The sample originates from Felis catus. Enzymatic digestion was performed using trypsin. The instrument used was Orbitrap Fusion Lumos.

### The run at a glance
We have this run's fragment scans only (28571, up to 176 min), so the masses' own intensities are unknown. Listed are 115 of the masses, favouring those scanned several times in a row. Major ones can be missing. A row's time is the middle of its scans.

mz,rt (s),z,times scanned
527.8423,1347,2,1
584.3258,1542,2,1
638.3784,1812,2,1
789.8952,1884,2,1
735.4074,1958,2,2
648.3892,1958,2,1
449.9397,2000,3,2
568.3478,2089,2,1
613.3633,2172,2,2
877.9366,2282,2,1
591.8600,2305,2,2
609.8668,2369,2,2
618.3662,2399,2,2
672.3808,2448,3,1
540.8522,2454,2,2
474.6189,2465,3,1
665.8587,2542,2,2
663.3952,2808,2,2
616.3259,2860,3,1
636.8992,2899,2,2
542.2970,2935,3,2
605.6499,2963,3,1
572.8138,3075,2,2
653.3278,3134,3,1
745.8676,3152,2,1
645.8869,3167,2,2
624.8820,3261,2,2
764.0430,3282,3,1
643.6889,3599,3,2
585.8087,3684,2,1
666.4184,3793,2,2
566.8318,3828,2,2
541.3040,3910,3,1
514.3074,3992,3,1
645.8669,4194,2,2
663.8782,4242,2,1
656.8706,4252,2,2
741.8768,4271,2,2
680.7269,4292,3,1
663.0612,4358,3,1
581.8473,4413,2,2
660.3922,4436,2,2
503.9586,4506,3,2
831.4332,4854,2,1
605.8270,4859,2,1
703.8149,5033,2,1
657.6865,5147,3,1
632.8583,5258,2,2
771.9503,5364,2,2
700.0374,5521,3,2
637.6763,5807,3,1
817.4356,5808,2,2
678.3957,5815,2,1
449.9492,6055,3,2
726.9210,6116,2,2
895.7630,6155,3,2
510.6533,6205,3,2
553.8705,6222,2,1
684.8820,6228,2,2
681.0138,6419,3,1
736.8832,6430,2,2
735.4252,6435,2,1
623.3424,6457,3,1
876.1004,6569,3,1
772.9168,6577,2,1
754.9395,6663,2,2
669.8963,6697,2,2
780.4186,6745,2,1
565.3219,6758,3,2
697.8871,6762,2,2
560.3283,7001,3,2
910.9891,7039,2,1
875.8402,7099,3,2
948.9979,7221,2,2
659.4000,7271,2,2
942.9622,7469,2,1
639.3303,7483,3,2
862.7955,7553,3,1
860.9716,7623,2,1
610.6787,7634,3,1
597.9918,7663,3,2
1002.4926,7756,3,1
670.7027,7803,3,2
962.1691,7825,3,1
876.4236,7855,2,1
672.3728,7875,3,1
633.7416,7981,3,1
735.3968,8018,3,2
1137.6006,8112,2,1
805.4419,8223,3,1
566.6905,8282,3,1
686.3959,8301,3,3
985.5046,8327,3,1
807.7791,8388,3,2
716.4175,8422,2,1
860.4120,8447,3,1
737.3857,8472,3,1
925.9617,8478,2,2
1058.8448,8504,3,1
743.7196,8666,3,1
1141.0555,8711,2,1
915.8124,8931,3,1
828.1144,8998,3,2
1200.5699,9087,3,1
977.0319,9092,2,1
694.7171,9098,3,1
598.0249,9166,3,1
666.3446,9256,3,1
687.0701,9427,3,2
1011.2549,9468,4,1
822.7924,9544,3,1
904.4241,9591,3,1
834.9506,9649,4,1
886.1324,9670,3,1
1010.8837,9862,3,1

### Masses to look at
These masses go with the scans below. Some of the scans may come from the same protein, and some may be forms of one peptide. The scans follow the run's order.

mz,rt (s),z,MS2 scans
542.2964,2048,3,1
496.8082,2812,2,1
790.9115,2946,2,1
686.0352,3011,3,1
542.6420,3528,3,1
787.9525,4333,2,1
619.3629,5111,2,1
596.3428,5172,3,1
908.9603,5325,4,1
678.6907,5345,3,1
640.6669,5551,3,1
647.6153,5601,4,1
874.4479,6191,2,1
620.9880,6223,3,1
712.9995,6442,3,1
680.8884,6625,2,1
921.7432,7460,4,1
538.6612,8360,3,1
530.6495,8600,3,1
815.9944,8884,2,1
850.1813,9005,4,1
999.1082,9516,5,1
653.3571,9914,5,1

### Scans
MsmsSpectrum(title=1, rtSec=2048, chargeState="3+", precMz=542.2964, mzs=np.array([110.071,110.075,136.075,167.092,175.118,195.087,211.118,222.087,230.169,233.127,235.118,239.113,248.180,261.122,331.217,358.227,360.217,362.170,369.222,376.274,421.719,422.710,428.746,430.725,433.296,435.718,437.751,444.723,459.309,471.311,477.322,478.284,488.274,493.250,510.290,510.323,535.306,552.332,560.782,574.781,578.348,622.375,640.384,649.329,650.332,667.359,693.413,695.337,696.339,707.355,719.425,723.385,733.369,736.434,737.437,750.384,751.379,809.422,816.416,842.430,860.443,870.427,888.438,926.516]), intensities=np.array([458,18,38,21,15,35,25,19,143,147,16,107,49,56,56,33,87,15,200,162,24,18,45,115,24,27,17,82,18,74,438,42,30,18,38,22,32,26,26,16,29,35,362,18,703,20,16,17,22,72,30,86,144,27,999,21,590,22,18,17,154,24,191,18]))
Match: [TMT6plex]-TFGDTHPYTK[TMT6plex]
Probability: 99%
From: Leukotriene A(4) hydrolase (LTA4H, A0ABI7XWI5)
Annotated peaks: imm(H) 110.071, imm(Y) 136.075, int. TH-CO 211.118, whole tag 230.169, int. PY-CO 233.127, int. HP 235.118, int. TH 239.113, int. PY 261.122, b1 331.217, y4-H2O++ 360.217, int. PYT 362.170, y4++ 369.222, y1 376.274, y5-H2O++ 428.746, b6-H2O++ 435.718, y5++ 437.751, b6++ 444.723, y2-H2O 459.309, y2 477.322, b2 478.284, y6++ 488.274, b7++ 493.250, b3 535.306, b8++ 574.781, y3-H2O 622.375, y3 640.384, b4 650.332, y4-H2O 719.425, a5 723.385, b5-H2O 733.369, y4 737.437, b5 751.379, a6 860.443, b6-H2O 870.427, b6 888.438

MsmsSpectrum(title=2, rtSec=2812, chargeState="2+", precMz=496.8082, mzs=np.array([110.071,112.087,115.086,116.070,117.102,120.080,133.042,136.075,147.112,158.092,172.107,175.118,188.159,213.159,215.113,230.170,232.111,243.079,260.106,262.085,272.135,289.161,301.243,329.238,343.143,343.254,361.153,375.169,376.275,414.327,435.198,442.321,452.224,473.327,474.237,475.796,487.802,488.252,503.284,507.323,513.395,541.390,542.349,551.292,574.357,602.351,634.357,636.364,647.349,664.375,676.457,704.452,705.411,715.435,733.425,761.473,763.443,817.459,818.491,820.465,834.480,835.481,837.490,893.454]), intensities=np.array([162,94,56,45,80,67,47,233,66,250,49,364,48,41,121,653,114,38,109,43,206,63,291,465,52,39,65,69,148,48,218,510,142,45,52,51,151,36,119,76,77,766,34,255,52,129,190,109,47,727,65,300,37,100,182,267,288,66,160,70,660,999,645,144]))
Match: [TMT6plex]-VLVYGGR
Probability: 99%
From: Dihydropteridine reductase (QDPR, A0ABI7Z0V0)
Annotated peaks: imm(R-NH3) 112.087, imm(Y) 136.075, y1-NH3 158.092, y1 175.118, int. LV 213.159, y2-NH3 215.113, whole tag 230.170, y3-NH3 272.135, y3 289.161, a1 301.243, b1 329.238, a2 414.327, y4-NH3 435.198, b2 442.321, y4 452.224, precursor-H2O++ 487.802, a3 513.395, b3 541.390, y5 551.292, y6-NH3 647.349, y6 664.375, a4 676.457, b4 704.452, b5 761.473, b6 818.491

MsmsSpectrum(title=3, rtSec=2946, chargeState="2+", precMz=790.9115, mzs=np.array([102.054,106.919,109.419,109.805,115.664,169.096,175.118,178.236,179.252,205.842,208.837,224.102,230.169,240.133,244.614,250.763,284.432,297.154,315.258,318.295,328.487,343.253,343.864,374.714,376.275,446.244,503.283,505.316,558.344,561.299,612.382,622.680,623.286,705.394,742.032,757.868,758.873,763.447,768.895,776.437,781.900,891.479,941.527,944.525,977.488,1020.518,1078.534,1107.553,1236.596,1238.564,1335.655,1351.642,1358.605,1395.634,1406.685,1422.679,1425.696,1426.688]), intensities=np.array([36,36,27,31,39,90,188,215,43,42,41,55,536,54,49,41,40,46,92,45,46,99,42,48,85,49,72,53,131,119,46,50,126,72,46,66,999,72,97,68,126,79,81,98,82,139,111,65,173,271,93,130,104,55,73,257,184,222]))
Match: [TMT6plex]-LC[Carbamidomethyl]TSVTESEVAR
Probability: 99%
From: Mitochondrial-processing peptidase subunit beta (PMPCB, A0ABI7XW46)
Annotated peaks: imm(E) 102.054, y1 175.118, whole tag 230.169, a1 315.258, b1 343.253, b2 503.283, y5 561.299, precursor-H2O++ 781.900, b6 891.479, y9 977.488, b7 1020.518, y10 1078.534, b8 1107.553, b9 1236.596, y11 1238.564, b10 1335.655

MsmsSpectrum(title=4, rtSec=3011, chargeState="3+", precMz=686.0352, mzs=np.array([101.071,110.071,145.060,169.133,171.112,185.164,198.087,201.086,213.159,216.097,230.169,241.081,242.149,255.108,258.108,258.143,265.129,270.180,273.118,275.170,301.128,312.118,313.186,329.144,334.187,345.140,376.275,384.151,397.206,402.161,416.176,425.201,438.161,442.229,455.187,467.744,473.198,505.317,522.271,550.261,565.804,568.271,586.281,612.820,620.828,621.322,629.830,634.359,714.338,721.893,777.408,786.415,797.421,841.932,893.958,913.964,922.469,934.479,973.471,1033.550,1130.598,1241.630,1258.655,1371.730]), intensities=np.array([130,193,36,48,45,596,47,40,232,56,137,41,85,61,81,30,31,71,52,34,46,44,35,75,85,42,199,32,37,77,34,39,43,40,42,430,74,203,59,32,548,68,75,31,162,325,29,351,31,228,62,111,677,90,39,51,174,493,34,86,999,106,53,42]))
Match: VLGSQEALQPVHYEEK[TMT6plex]
Probability: 99%
From: Amine oxidase (MAOB, A0ABI7VS46)
Annotated peaks: imm(Q) 101.071, imm(H) 110.071, int. GS 145.060, int. LG 171.112, a2 185.164, int. SQ-H2O 198.087, int. EA 201.086, b2 213.159, int. SQ 216.097, whole tag 230.169, int. LQ 242.149, int. GSQ-H2O 255.108, int. QE 258.108, int. LGS 258.143, b3 270.180, int. GSQ 273.118, int. HY 301.128, int. ALQ 313.186, int. QEA 329.144, int. PVH 334.187, int. SQE 345.140, y1 376.275, int. GSQE 402.161, int. SQEA 416.176, int. QEAL 442.229, y5++ 467.744, y2 505.317, y7++ 565.804, y8-H2O++ 620.828, y8-NH3++ 621.322, y8++ 629.830, y3 634.359, y10++ 721.893, y11-H2O++ 777.408, y11++ 786.415, y4 797.421, y12-NH3++ 841.932, y13++ 893.958, y14-NH3++ 913.964, y14++ 922.469, y5 934.479, y6 1033.550, y7 1130.598, y8-NH3 1241.630, y8 1258.655, y9 1371.730

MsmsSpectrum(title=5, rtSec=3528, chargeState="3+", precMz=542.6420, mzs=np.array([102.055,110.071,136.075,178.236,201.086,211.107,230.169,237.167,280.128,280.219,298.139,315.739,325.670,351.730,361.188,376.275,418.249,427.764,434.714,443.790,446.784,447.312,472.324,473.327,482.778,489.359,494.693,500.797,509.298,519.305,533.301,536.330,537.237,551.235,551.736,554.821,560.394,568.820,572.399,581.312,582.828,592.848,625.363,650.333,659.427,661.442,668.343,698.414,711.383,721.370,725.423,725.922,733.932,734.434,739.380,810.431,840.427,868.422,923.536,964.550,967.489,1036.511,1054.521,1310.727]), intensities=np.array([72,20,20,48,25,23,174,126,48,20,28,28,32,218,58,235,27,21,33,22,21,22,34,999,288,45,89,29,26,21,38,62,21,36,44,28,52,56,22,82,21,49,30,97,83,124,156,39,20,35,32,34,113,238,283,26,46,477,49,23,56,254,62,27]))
Match: [TMT6plex]-STYSAEVSVPK[TMT6plex]
Probability: 99%
From: Leukotriene A(4) hydrolase (LTA4H, A0ABI7XWI5)
Annotated peaks: imm(E) 102.055, imm(Y) 136.075, int. AE 201.086, whole tag 230.169, y2++ 237.167, y1 376.275, b2 418.249, y2 473.327, y3 572.399, b3 581.312, b4-H2O 650.333, y4 659.427, b4 668.343, a5 711.383, b5-H2O 721.370, b5 739.380, a6 840.427, b6 868.422, b7 967.489, b8-H2O 1036.511, b8 1054.521
Probably mixed in: [TMT6plex]-K[TMT6plex]DFDTALK[TMT6plex]/3 at m/z 542.33, with y2 489.359, y3 560.394, y4 661.442, y6 923.536, b4 964.550

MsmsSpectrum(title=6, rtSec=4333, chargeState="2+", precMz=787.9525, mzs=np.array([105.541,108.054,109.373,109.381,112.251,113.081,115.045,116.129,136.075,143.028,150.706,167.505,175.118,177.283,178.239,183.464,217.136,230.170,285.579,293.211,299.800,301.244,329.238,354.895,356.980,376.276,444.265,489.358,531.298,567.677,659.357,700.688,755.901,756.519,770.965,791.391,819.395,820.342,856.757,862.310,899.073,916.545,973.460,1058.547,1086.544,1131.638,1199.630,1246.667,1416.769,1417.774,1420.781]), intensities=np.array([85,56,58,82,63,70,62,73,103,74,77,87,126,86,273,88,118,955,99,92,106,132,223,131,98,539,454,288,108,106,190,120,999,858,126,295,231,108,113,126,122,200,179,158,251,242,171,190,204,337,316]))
Match: [TMT6plex]-VDSQC[Carbamidomethyl]PGLLK[TMT6plex]
Probability: 99%
From: WAP four-disulfide core domain protein 2 (WFDC2, A0ABI8A4Y9)
Annotated peaks: whole tag 230.170, a1 301.244, b1 329.238, y1 376.276, b2 444.265, y2 489.358, b3 531.298, b4 659.357, y5 756.519, y6 916.545, b7 973.460, a8 1058.547, b8 1086.544, y8 1131.638, b9 1199.630, y9 1246.667

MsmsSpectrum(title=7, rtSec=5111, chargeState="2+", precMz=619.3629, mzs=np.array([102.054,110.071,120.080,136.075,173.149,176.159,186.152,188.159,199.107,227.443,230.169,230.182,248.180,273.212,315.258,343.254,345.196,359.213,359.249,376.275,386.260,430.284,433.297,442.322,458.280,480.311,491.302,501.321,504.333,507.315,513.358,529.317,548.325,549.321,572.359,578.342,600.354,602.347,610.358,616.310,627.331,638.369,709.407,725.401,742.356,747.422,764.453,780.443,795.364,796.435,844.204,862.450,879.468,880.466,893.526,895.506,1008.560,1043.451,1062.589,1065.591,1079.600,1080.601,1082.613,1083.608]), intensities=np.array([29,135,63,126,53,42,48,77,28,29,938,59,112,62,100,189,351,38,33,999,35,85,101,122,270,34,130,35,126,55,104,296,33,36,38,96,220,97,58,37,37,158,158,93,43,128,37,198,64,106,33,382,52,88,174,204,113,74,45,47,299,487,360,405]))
Match: [TMT6plex]-DLAAFDK[TMT6plex]
Probability: 99%
From: Leukotriene A(4) hydrolase (LTA4H, A0ABI7XWI5)
Annotated peaks: imm(F) 120.080, whole tag 230.169, b1 345.196, y1-NH3 359.249, y1 376.275, a2 430.284, b2 458.280, y2 491.302, a3 501.321, b3 529.317, a4 572.359, b4 600.354, precursor-H2O++ 610.358, y3 638.369, y4 709.407, b5 747.422, y5 780.443, b6 862.450, y6 893.526

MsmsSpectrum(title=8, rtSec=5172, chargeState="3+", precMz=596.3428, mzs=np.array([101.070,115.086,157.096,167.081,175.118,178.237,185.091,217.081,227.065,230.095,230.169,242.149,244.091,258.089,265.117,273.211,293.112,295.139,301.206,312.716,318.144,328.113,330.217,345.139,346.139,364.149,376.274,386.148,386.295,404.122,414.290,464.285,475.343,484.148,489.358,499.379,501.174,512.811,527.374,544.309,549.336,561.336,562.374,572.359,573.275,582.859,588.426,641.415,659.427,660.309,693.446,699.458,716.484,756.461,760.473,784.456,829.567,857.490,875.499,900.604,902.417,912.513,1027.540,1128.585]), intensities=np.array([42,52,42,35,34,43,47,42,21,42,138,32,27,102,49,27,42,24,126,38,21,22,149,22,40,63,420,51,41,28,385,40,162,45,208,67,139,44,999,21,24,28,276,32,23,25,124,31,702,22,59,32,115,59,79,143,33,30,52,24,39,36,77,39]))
Match: [TMT6plex]-AILPC[Carbamidomethyl]QDTPSVK[TMT6plex]
Probability: 99%
From: Leukotriene A(4) hydrolase (LTA4H, A0ABI7XWI5)
Annotated peaks: imm(Q) 101.070, int. PS-CO 157.096, int. PS-H2O 167.081, int. PS 185.091, int. DT 217.081, int. PC[Carbamidomethyl]-CO 230.095, whole tag 230.169, int. QD 244.091, int. PC[Carbamidomethyl] 258.089, a1 273.211, b1 301.206, y4++ 330.217, int. QDT 345.139, y1 376.274, int. PC[Carbamidomethyl]Q 386.148, a2 386.295, int. C[Carbamidomethyl]QD 404.122, b2 414.290, y2 475.343, a3 499.379, int. PC[Carbamidomethyl]QD 501.174, b3 527.374, y3 562.374, y4-H2O 641.415, y4 659.427, a5 756.461, y5 760.473, b5 784.456, y6-H2O 857.490, y6 875.499, b6 912.513, b7 1027.540, b8 1128.585

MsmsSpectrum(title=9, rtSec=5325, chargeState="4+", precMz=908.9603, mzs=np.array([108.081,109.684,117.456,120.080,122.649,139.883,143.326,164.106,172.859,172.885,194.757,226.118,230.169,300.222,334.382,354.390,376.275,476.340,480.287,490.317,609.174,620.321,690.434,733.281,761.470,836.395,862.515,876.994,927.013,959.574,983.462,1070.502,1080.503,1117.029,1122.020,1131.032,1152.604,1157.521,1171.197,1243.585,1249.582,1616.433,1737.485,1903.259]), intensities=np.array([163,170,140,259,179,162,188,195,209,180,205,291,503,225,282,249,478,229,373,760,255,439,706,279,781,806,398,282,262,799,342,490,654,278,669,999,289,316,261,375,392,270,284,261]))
Match: [TMT6plex]-FQDSEFSSSQGEDEK[TMT6plex]TPQTSPTASINK[TMT6plex]
Probability: 99%
From: Family with sequence similarity 169 member A (FAM169A, A0ABI7ZV73)
Annotated peaks: imm(F) 120.080, int. PQ 226.118, whole tag 230.169, y1 376.275, y7++ 480.287, y2 490.317, b3 620.321, y4 690.434, y5 761.470, b5 836.395, y6 862.515, y7 959.574, b6 983.462, b7 1070.502, b15++ 1080.503, b16-H2O++ 1122.020, b16++ 1131.032, b8 1157.521, b18++ 1243.585

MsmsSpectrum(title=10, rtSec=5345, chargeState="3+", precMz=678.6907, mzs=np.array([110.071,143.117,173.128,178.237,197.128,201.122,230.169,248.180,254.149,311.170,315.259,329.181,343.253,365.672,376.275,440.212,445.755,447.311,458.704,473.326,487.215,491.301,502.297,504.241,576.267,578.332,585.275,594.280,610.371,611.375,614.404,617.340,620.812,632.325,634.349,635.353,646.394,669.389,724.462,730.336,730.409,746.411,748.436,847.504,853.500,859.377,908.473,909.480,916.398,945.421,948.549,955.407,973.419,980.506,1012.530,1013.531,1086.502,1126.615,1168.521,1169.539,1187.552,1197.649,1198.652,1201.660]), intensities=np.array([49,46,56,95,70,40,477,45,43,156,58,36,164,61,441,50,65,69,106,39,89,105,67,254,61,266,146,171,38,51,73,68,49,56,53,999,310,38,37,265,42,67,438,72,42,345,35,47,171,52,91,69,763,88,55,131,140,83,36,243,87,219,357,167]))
Match: [TMT6plex]-C[Carbamidomethyl]NPEEGGITVLGSDK[TMT6plex]
Probability: 99%
From: Kynurenine 3-monooxygenase (KMO, A0ABI7WF44)
Annotated peaks: int. TV-CO 173.128, int. TV 201.122, whole tag 230.169, int. GGIT 329.181, y1 376.275, b2-NH3 487.215, y2 491.301, b2 504.241, y3 578.332, y4-H2O 617.340, y4 635.353, b4 730.336, y5 748.436, y6 847.504, b5 859.377, b6 916.398, a7 945.421, y7 948.549, b7-H2O 955.407, b7 973.419, b8 1086.502, b9-H2O 1169.539, b9 1187.552

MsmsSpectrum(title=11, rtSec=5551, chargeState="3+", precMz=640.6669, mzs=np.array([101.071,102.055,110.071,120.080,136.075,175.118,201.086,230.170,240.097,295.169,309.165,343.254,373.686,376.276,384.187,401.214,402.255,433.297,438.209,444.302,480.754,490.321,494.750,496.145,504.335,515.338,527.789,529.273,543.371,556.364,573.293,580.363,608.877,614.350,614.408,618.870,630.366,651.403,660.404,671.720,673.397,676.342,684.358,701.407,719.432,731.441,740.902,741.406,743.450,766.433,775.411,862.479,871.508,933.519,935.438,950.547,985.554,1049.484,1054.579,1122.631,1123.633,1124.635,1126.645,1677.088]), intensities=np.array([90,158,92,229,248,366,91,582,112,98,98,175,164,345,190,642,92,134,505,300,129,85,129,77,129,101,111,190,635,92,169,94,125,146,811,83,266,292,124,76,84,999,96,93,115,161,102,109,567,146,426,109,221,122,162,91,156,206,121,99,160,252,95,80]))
Match: [TMT6plex]-ITVAEQNC[Carbamidomethyl]VFQPER
Probability: 99%
From: Sema domain-containing protein (UBA7, A0ABI7ZKW7)
Annotated peaks: imm(Q) 101.071, imm(E) 102.055, imm(F) 120.080, y1 175.118, int. AE 201.086, whole tag 230.170, b1 343.254, y3-NH3 384.187, y3 401.214, b2 444.302, y4 529.273, b3 543.371, b4 614.408, y5 676.342, b5 743.450, y6 775.411, b6 871.508, y7 935.438, b7 985.554, y8 1049.484
Probably mixed in: [TMT6plex]-YSHEEIAMATVTALR/3 at m/z 641.01, with y6 660.404, y7 731.441, y8 862.479, y9 933.519

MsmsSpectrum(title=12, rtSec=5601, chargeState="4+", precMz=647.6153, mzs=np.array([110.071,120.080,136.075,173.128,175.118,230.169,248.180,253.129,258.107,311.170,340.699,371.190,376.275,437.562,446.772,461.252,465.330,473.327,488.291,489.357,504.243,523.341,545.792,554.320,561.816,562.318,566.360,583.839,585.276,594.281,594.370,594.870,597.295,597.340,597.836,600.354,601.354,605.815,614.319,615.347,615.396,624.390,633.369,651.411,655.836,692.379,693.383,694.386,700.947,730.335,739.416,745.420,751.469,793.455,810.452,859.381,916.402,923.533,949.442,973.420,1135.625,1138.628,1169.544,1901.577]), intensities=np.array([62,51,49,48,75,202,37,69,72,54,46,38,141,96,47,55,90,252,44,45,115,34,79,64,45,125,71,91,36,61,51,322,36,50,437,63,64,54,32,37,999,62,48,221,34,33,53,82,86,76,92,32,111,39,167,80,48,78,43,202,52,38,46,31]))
Compared with scan 10, this peptide measures about 553.38 Da heavier. Shared peaks include that scan's b2, b4, b5, b6, b7 and y1.
Match: [TMT6plex]-C[Carbamidomethyl]NPEEGGITVLGSDK[TMT6plex]VPK[TMT6plex]
Probability: 99%
From: Kynurenine 3-monooxygenase (KMO, A0ABI7WF44)
Annotated peaks: whole tag 230.169, y1 376.275, y4++ 465.330, y2 473.327, b2 504.243, y6++ 566.360, y7++ 594.870, y8++ 651.411, y9++ 700.947, b4 730.335, y10++ 751.469, b5 859.381, b6 916.402, b7 973.420, b9-H2O 1169.544

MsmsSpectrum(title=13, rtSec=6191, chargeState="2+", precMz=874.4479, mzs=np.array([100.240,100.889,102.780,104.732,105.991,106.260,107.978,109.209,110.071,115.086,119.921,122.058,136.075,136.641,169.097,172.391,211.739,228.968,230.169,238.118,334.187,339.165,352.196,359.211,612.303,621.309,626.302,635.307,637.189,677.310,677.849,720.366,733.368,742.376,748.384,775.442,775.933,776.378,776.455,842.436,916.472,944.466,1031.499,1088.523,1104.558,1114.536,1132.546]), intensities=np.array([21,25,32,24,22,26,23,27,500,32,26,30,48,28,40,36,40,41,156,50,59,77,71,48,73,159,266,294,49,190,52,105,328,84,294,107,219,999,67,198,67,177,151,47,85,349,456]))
Match: [TMT6plex]-ETC[Carbamidomethyl]GVPASTHLTFV
Probability: 99%
From: Acyltransferase (MOGAT3, A0ABI7W8V4)
Annotated peaks: imm(H) 110.071, int. PA 169.097, whole tag 230.169, int. THL-H2O 334.187, int. THL 352.196, b1 359.211, b10-H2O++ 626.302, b10++ 635.307, b4 677.310, b12-H2O++ 733.368, b12++ 742.376, a5 748.384, b5 776.378, a7 916.472, b7 944.466, b8 1031.499, a9 1104.558, b9-H2O 1114.536, b9 1132.546

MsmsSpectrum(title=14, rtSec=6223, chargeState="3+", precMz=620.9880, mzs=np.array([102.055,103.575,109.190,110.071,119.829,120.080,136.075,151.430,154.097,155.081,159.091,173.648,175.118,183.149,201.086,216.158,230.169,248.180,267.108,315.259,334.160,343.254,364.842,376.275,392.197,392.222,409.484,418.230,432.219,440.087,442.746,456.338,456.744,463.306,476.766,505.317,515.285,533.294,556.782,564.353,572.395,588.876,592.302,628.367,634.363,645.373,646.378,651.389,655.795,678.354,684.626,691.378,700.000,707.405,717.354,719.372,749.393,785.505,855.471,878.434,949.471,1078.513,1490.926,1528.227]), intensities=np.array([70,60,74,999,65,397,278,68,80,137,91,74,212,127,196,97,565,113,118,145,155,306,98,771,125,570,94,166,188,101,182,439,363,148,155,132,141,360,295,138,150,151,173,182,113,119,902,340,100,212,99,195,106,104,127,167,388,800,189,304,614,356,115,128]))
Match: [TMT6plex]-AMTLHEAEAFVGAER
Probability: 99%
From: Sema domain-containing protein (UBA7, A0ABI7ZKW7)
Annotated peaks: imm(E) 102.055, imm(H) 110.071, imm(F) 120.080, y1 175.118, int. EA 201.086, whole tag 230.169, int. HE 267.108, b5++ 392.222, y4 432.219, b6++ 456.744, b3-H2O 515.285, b3 533.294, b8++ 556.782, b9++ 592.302, b4-H2O 628.367, b4 646.378, y6 678.354, y7 749.393, y8 878.434, y9 949.471, y10 1078.513

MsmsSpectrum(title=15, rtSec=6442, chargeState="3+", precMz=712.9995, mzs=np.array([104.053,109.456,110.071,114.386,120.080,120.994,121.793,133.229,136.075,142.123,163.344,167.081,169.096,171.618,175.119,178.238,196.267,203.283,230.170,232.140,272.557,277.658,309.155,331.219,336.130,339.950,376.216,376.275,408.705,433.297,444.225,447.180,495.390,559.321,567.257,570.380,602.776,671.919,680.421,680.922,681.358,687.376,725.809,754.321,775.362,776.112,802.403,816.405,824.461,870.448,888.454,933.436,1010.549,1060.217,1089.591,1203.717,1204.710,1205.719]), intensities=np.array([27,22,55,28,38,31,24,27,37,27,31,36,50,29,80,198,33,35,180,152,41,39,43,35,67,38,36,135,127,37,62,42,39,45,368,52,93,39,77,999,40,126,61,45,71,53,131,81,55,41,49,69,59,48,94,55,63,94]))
Match: [TMT6plex]-RDAEDAMDAMDGAVLDGR
Probability: 99%
From: Serine/arginine-rich splicing factor 2 (SRSF2, A0ABI7Z0P2)
Annotated peaks: imm(M) 104.053, y1 175.119, whole tag 230.170, y2 232.140, b5++ 408.705, b6++ 444.225, y5 559.321, b8++ 567.257, b9++ 602.776, y7 687.376, b11++ 725.809, b12++ 754.321, y8 802.403, b5 816.405, y9 933.436

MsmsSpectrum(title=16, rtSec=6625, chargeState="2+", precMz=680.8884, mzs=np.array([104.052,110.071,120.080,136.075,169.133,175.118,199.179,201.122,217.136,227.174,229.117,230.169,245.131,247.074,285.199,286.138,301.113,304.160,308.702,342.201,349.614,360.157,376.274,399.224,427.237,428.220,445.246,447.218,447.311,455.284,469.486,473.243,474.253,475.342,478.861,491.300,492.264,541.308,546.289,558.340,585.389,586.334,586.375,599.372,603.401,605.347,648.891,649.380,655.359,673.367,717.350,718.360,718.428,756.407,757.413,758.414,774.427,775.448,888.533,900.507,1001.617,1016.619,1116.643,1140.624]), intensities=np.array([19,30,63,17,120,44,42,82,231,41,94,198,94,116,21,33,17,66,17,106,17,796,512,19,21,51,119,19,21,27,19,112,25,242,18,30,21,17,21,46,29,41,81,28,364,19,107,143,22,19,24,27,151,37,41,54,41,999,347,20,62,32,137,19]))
Match: IMDLLGDQVK[TMT6plex]
Probability: 99%
From: Amine oxidase (MAOB, A0ABI7VS46)
Annotated peaks: imm(M) 104.052, int. LL-CO 199.179, int. DL-CO 201.122, a2 217.136, int. LL 227.174, int. DL 229.117, whole tag 230.169, b2 245.131, int. MD 247.074, int. LGD 286.138, int. GDQ 301.113, int. DLL 342.201, b3 360.157, y1 376.274, int. DLLG 399.224, a4 445.246, b4 473.243, y2 475.342, y3-H2O 585.389, y3-NH3 586.375, y3 603.401, y4 718.428, y5 775.448, y6 888.533, y7 1001.617, y8 1116.643

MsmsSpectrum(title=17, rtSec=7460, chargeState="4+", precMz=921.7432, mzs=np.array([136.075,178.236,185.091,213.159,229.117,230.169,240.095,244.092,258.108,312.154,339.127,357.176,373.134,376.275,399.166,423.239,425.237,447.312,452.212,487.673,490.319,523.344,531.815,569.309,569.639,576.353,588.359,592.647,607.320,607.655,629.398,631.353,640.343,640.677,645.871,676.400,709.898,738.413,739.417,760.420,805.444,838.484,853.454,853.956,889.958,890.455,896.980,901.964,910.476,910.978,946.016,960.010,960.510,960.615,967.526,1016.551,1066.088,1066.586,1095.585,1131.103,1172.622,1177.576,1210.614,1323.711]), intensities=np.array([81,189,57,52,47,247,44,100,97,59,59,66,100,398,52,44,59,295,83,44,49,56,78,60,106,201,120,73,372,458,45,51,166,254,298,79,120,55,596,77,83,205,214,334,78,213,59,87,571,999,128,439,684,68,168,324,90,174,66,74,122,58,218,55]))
Match: [TMT6plex]-LERPVTHIDQTGENVLVETLN[Deamidated]QEVYEAK[TMT6plex]
Probability: 40%
Next best: anything else, 60%
From: Amine oxidase (MAOB, A0ABI7VS46), if the peptide is right
Annotated peaks: imm(Y) 136.075, int. VL 213.159, int. ID 229.117, whole tag 230.169, int. QE-H2O 240.095, int. DQ 244.092, int. QE 258.108, int. IDQ 357.176, int. N[Deamidated]QE 373.134, y1 376.275, y2 447.312, b7++ 531.815, b13+++ 569.309, b13+++ iso1 569.639, y3 576.353, b8++ 588.359, b14+++ 607.320, b14+++ iso1 607.655, b15+++ 640.343, b15+++ iso1 640.677, b9++ 645.871, b10++ 709.898, y4 739.417, b11++ 760.420, y5 838.484, b13++ 853.454, b13++ iso1 853.956, b14-NH3++ 901.964, b14++ 910.476, b14++ iso1 910.978, b15++ 960.010, b15++ iso1 960.510, y6 967.526, b16++ 1016.551, b17++ 1066.088, b17++ iso1 1066.586, y7 1095.585, b19-NH3++ 1172.622, y8 1210.614

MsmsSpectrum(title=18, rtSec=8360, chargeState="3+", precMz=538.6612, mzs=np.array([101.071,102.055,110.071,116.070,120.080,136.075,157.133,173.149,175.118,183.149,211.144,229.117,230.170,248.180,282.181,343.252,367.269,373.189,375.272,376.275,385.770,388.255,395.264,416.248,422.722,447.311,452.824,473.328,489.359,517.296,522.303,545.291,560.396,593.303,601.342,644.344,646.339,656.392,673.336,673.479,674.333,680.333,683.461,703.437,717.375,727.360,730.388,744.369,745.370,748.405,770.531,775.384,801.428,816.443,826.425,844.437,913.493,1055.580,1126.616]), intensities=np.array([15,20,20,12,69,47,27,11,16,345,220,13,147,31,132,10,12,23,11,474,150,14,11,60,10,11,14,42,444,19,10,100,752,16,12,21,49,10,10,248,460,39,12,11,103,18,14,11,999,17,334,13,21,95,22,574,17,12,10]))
Match: [TMT6plex]-WEEAVPLALK[TMT6plex]
Probability: 99%
From: Leukotriene A(4) hydrolase (LTA4H, A0ABI7XWI5)
Annotated peaks: imm(E) 102.055, int. PL-CO 183.149, int. PL 211.144, whole tag 230.170, int. PLA 282.181, y1 376.275, y5++ 385.770, a1 388.255, int. PLAL 395.264, b1 416.248, y2 489.359, a2 517.296, b2 545.291, y3 560.396, a3 646.339, y4 673.479, b3 674.333, a4 717.375, b4-H2O 727.360, b4 745.370, y5 770.531, a5 816.443, b5-H2O 826.425, b5 844.437

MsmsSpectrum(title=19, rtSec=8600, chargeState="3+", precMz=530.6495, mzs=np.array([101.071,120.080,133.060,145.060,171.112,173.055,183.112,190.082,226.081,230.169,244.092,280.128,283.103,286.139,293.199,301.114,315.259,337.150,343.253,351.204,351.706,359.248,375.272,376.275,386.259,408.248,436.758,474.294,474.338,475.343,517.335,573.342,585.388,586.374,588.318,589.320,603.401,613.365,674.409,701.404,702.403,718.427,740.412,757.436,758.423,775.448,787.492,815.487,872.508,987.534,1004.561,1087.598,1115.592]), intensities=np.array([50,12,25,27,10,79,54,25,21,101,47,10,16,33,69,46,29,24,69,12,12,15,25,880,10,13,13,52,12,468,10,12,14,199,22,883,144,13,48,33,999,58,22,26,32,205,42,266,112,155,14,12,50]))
Compared with scan 16, the neutral mass is about 229.16 Da heavier. The peaks in common include scan 16's y1, y2, y3, y4 and y5. Moved by the same mass: scan 16's b2 to 474.294, b3 to 589.320, b4 to 702.403.
Match: [TMT6plex]-IMDLLGDQVK[TMT6plex]
Probability: 99%
From: Amine oxidase (MAOB, A0ABI7VS46)
Annotated peaks: imm(Q) 101.071, int. GD-CO 145.060, int. LG 171.112, int. GD 173.055, whole tag 230.169, int. DQ 244.092, int. LGD 286.139, int. GDQ 301.114, a1 315.259, b1 343.253, y4-NH3++ 351.204, y1-NH3 359.248, y1 376.275, b2 474.294, y2 475.343, y3-H2O 585.388, y3-NH3 586.374, b3 589.320, y3 603.401, a4 674.409, y4-NH3 701.404, b4 702.403, y4 718.427, y5-H2O 757.436, y5-NH3 758.423, y5 775.448, a5 787.492, b5 815.487, b6 872.508, b7 987.534, a8 1087.598, b8 1115.592

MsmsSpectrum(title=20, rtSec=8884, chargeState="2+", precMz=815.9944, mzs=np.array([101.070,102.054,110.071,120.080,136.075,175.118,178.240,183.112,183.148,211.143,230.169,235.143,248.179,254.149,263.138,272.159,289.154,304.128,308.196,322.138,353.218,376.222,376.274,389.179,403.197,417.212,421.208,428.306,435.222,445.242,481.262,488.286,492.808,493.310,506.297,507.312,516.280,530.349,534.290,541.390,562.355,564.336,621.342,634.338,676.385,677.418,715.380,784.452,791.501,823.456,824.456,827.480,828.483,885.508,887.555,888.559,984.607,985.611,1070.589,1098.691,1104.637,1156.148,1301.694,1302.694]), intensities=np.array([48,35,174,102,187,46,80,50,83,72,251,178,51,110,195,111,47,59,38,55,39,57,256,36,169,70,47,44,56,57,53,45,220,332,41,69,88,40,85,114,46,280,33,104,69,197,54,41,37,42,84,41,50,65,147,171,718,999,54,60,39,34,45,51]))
Match: YVISAIPPILGMK[TMT6plex]
Probability: 99%
From: Amine oxidase (MAOB, A0ABI7VS46)
Annotated peaks: imm(Y) 136.075, whole tag 230.169, a2 235.143, int. ISA-H2O 254.149, b2 263.138, int. ISA 272.159, int. IPP 308.196, b3 376.222, y1 376.274, b4-H2O 445.242, y7++ 492.808, a5 506.297, y2 507.312, b5-H2O 516.280, b5 534.290, y3 564.336, y4 677.418, y6 887.555, y7 984.607

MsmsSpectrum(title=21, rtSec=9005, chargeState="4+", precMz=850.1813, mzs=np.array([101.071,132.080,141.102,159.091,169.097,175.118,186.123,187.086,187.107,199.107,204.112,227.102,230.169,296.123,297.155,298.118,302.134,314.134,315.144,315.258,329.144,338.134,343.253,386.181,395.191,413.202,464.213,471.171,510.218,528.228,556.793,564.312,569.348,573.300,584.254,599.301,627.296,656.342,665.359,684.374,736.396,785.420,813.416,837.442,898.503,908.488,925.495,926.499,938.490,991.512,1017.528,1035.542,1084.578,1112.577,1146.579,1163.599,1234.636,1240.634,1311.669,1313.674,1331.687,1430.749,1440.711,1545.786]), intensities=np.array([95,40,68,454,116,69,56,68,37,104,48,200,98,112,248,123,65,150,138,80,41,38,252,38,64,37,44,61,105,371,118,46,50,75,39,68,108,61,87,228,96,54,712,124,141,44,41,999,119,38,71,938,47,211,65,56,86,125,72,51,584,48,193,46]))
Match: [TMT6plex]-IPEDEIWQAEPESVDVPAQPTTATFLER
Probability: 99%
From: Amine oxidase (MAOB, A0ABI7VS46)
Annotated peaks: imm(Q) 101.071, int. PA-CO 141.102, imm(W) 159.091, int. PA 169.097, y1 175.118, int. SV 187.107, int. PT 199.107, int. PE 227.102, whole tag 230.169, int. PES-H2O 296.123, int. PAQ 297.155, int. SVD 302.134, int. PES 314.134, int. WQ 315.144, a1 315.258, int. QAE 329.144, b1 343.253, int. WQA 386.181, int. PESV 413.202, int. PEDE 471.171, int. PESVD 528.228, y4 564.312, b3 569.348, y10-H2O++ 573.300, int. PEDEI 584.254, int. PESVDV 627.296, y5 665.359, b4 684.374, y6 736.396, a5 785.420, b5 813.416, y7 837.442, a6 898.503, b6-H2O 908.488, b6 926.499, y8 938.490, y9-H2O 1017.528, y9 1035.542, a7 1084.578, b7 1112.577, y10-NH3 1146.579, y10 1163.599, y11 1234.636, b8 1240.634, b9 1311.669, y12-H2O 1313.674, y12 1331.687, y13 1430.749, b10 1440.711, y14 1545.786

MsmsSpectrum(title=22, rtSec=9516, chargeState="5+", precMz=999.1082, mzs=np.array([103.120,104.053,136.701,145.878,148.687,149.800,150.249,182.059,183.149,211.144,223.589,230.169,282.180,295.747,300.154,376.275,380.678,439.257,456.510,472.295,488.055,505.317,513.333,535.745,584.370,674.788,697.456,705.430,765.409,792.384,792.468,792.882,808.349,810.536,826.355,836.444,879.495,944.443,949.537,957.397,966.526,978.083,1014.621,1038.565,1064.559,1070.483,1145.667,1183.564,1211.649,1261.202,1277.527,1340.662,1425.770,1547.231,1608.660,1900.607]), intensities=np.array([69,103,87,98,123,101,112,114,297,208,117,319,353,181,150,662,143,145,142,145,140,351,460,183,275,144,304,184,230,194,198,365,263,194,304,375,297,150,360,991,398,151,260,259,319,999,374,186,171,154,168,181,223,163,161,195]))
Match: [TMT6plex]-DYC[Carbamidomethyl]GTMIIEGEEAPIAYTLDDTK[TMT6plex]PDGNYAAIMGFILAHK[TMT6plex]
Probability: 90%
From: Amine oxidase (MAOB, A0ABI7VS46)
Annotated peaks: imm(M) 104.053, whole tag 230.169, int. API 282.180, int. IEG 300.154, y1 376.275, y2 513.333, y3 584.370, y4 697.456, b5-H2O 808.349, y5 810.536, b5 826.355, b6 957.397, y7 1014.621, b7 1070.483, y8 1145.667, b8 1183.564

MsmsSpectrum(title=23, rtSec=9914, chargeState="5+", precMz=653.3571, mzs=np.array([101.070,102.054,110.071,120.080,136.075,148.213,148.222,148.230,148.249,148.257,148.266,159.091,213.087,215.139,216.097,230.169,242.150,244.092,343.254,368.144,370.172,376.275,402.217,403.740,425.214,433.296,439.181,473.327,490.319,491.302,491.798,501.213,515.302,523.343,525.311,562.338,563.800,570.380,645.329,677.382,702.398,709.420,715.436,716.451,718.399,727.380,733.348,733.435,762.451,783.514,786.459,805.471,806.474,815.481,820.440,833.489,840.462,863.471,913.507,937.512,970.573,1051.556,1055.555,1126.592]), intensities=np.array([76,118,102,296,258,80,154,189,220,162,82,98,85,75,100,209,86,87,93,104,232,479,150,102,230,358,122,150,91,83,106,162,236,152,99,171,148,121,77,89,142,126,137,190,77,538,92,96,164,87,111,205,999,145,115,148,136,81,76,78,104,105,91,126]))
Match: [TMT6plex]-GDIPDLSQAPSSLLDALEQHLASLEGK[TMT6plex]
Probability: 90%
From: ENTH domain-containing protein (PICALM, A0ABI7YYW7)
Annotated peaks: imm(Q) 101.070, imm(E) 102.054, imm(H) 110.071, whole tag 230.169, y1 376.275, b2 402.217, y2 433.296, b3 515.302, y3 562.338, b5 727.380, y5 762.451, y6-H2O 815.481, y13++ 820.440, y6 833.489, b6 840.462, b8 1055.555, b9 1126.592

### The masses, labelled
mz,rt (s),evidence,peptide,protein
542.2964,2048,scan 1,[TMT6plex]-TFGDTHPYTK[TMT6plex],LTA4H
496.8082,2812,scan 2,[TMT6plex]-VLVYGGR,QDPR
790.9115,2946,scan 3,[TMT6plex]-LC[Carbamidomethyl]TSVTESEVAR,PMPCB
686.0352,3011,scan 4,VLGSQEALQPVHYEEK[TMT6plex],MAOB
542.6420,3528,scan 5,[TMT6plex]-STYSAEVSVPK[TMT6plex],LTA4H
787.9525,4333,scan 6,[TMT6plex]-VDSQC[Carbamidomethyl]PGLLK[TMT6plex],WFDC2
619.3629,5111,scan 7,[TMT6plex]-DLAAFDK[TMT6plex],LTA4H
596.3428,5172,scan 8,[TMT6plex]-AILPC[Carbamidomethyl]QDTPSVK[TMT6plex],LTA4H
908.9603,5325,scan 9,[TMT6plex]-FQDSEFSSSQGEDEK[TMT6plex]TPQTSPTASINK[TMT6plex],FAM169A
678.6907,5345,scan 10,[TMT6plex]-C[Carbamidomethyl]NPEEGGITVLGSDK[TMT6plex],KMO
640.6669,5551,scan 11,[TMT6plex]-ITVAEQNC[Carbamidomethyl]VFQPER,UBA7
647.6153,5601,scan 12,[TMT6plex]-C[Carbamidomethyl]NPEEGGITVLGSDK[TMT6plex]VPK[TMT6plex],KMO
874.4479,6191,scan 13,[TMT6plex]-ETC[Carbamidomethyl]GVPASTHLTFV,MOGAT3
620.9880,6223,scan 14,[TMT6plex]-AMTLHEAEAFVGAER,UBA7
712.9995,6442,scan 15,[TMT6plex]-RDAEDAMDAMDGAVLDGR,SRSF2
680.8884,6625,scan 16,IMDLLGDQVK[TMT6plex],MAOB
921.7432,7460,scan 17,[TMT6plex]-LERPVTHIDQTGENVLVETLN[Deamidated]QEVYEAK[TMT6plex] (only a guess),"MAOB, if the peptide is right"
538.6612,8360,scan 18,[TMT6plex]-WEEAVPLALK[TMT6plex],LTA4H
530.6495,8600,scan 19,[TMT6plex]-IMDLLGDQVK[TMT6plex],MAOB
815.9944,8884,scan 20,YVISAIPPILGMK[TMT6plex],MAOB
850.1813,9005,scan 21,[TMT6plex]-IPEDEIWQAEPESVDVPAQPTTATFLER,MAOB
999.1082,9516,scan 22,[TMT6plex]-DYC[Carbamidomethyl]GTMIIEGEEAPIAYTLDDTK[TMT6plex]PDGNYAAIMGFILAHK[TMT6plex],MAOB
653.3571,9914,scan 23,[TMT6plex]-GDIPDLSQAPSSLLDALEQHLASLEGK[TMT6plex],PICALM

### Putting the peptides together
- Scans 1, 5, 7, 8 and 18: 5 peptides of Leukotriene A(4) hydrolase (LTA4H, A0ABI7XWI5). These scans cover residues 143-165, 356-365, 556-565 and 582-588 of its 619 residues.
- Scans 4, 16, 19, 20, 21 and 22: 5 peptides of Amine oxidase (MAOB, A0ABI7VS46). These scans cover residues 223-232, 261-273, 312-350, 373-388 and 459-486 of its 522 residues. Scan 17 may belong here too.
- Scans 10 and 12: 2 peptides of Kynurenine 3-monooxygenase (KMO, A0ABI7WF44). These scans cover residues 139-156 of its 477 residues.
- Scans 11 and 14: 2 peptides of Sema domain-containing protein (UBA7, A0ABI7ZKW7). These scans cover residues 878-891 and 1162-1176 of its 1878 residues.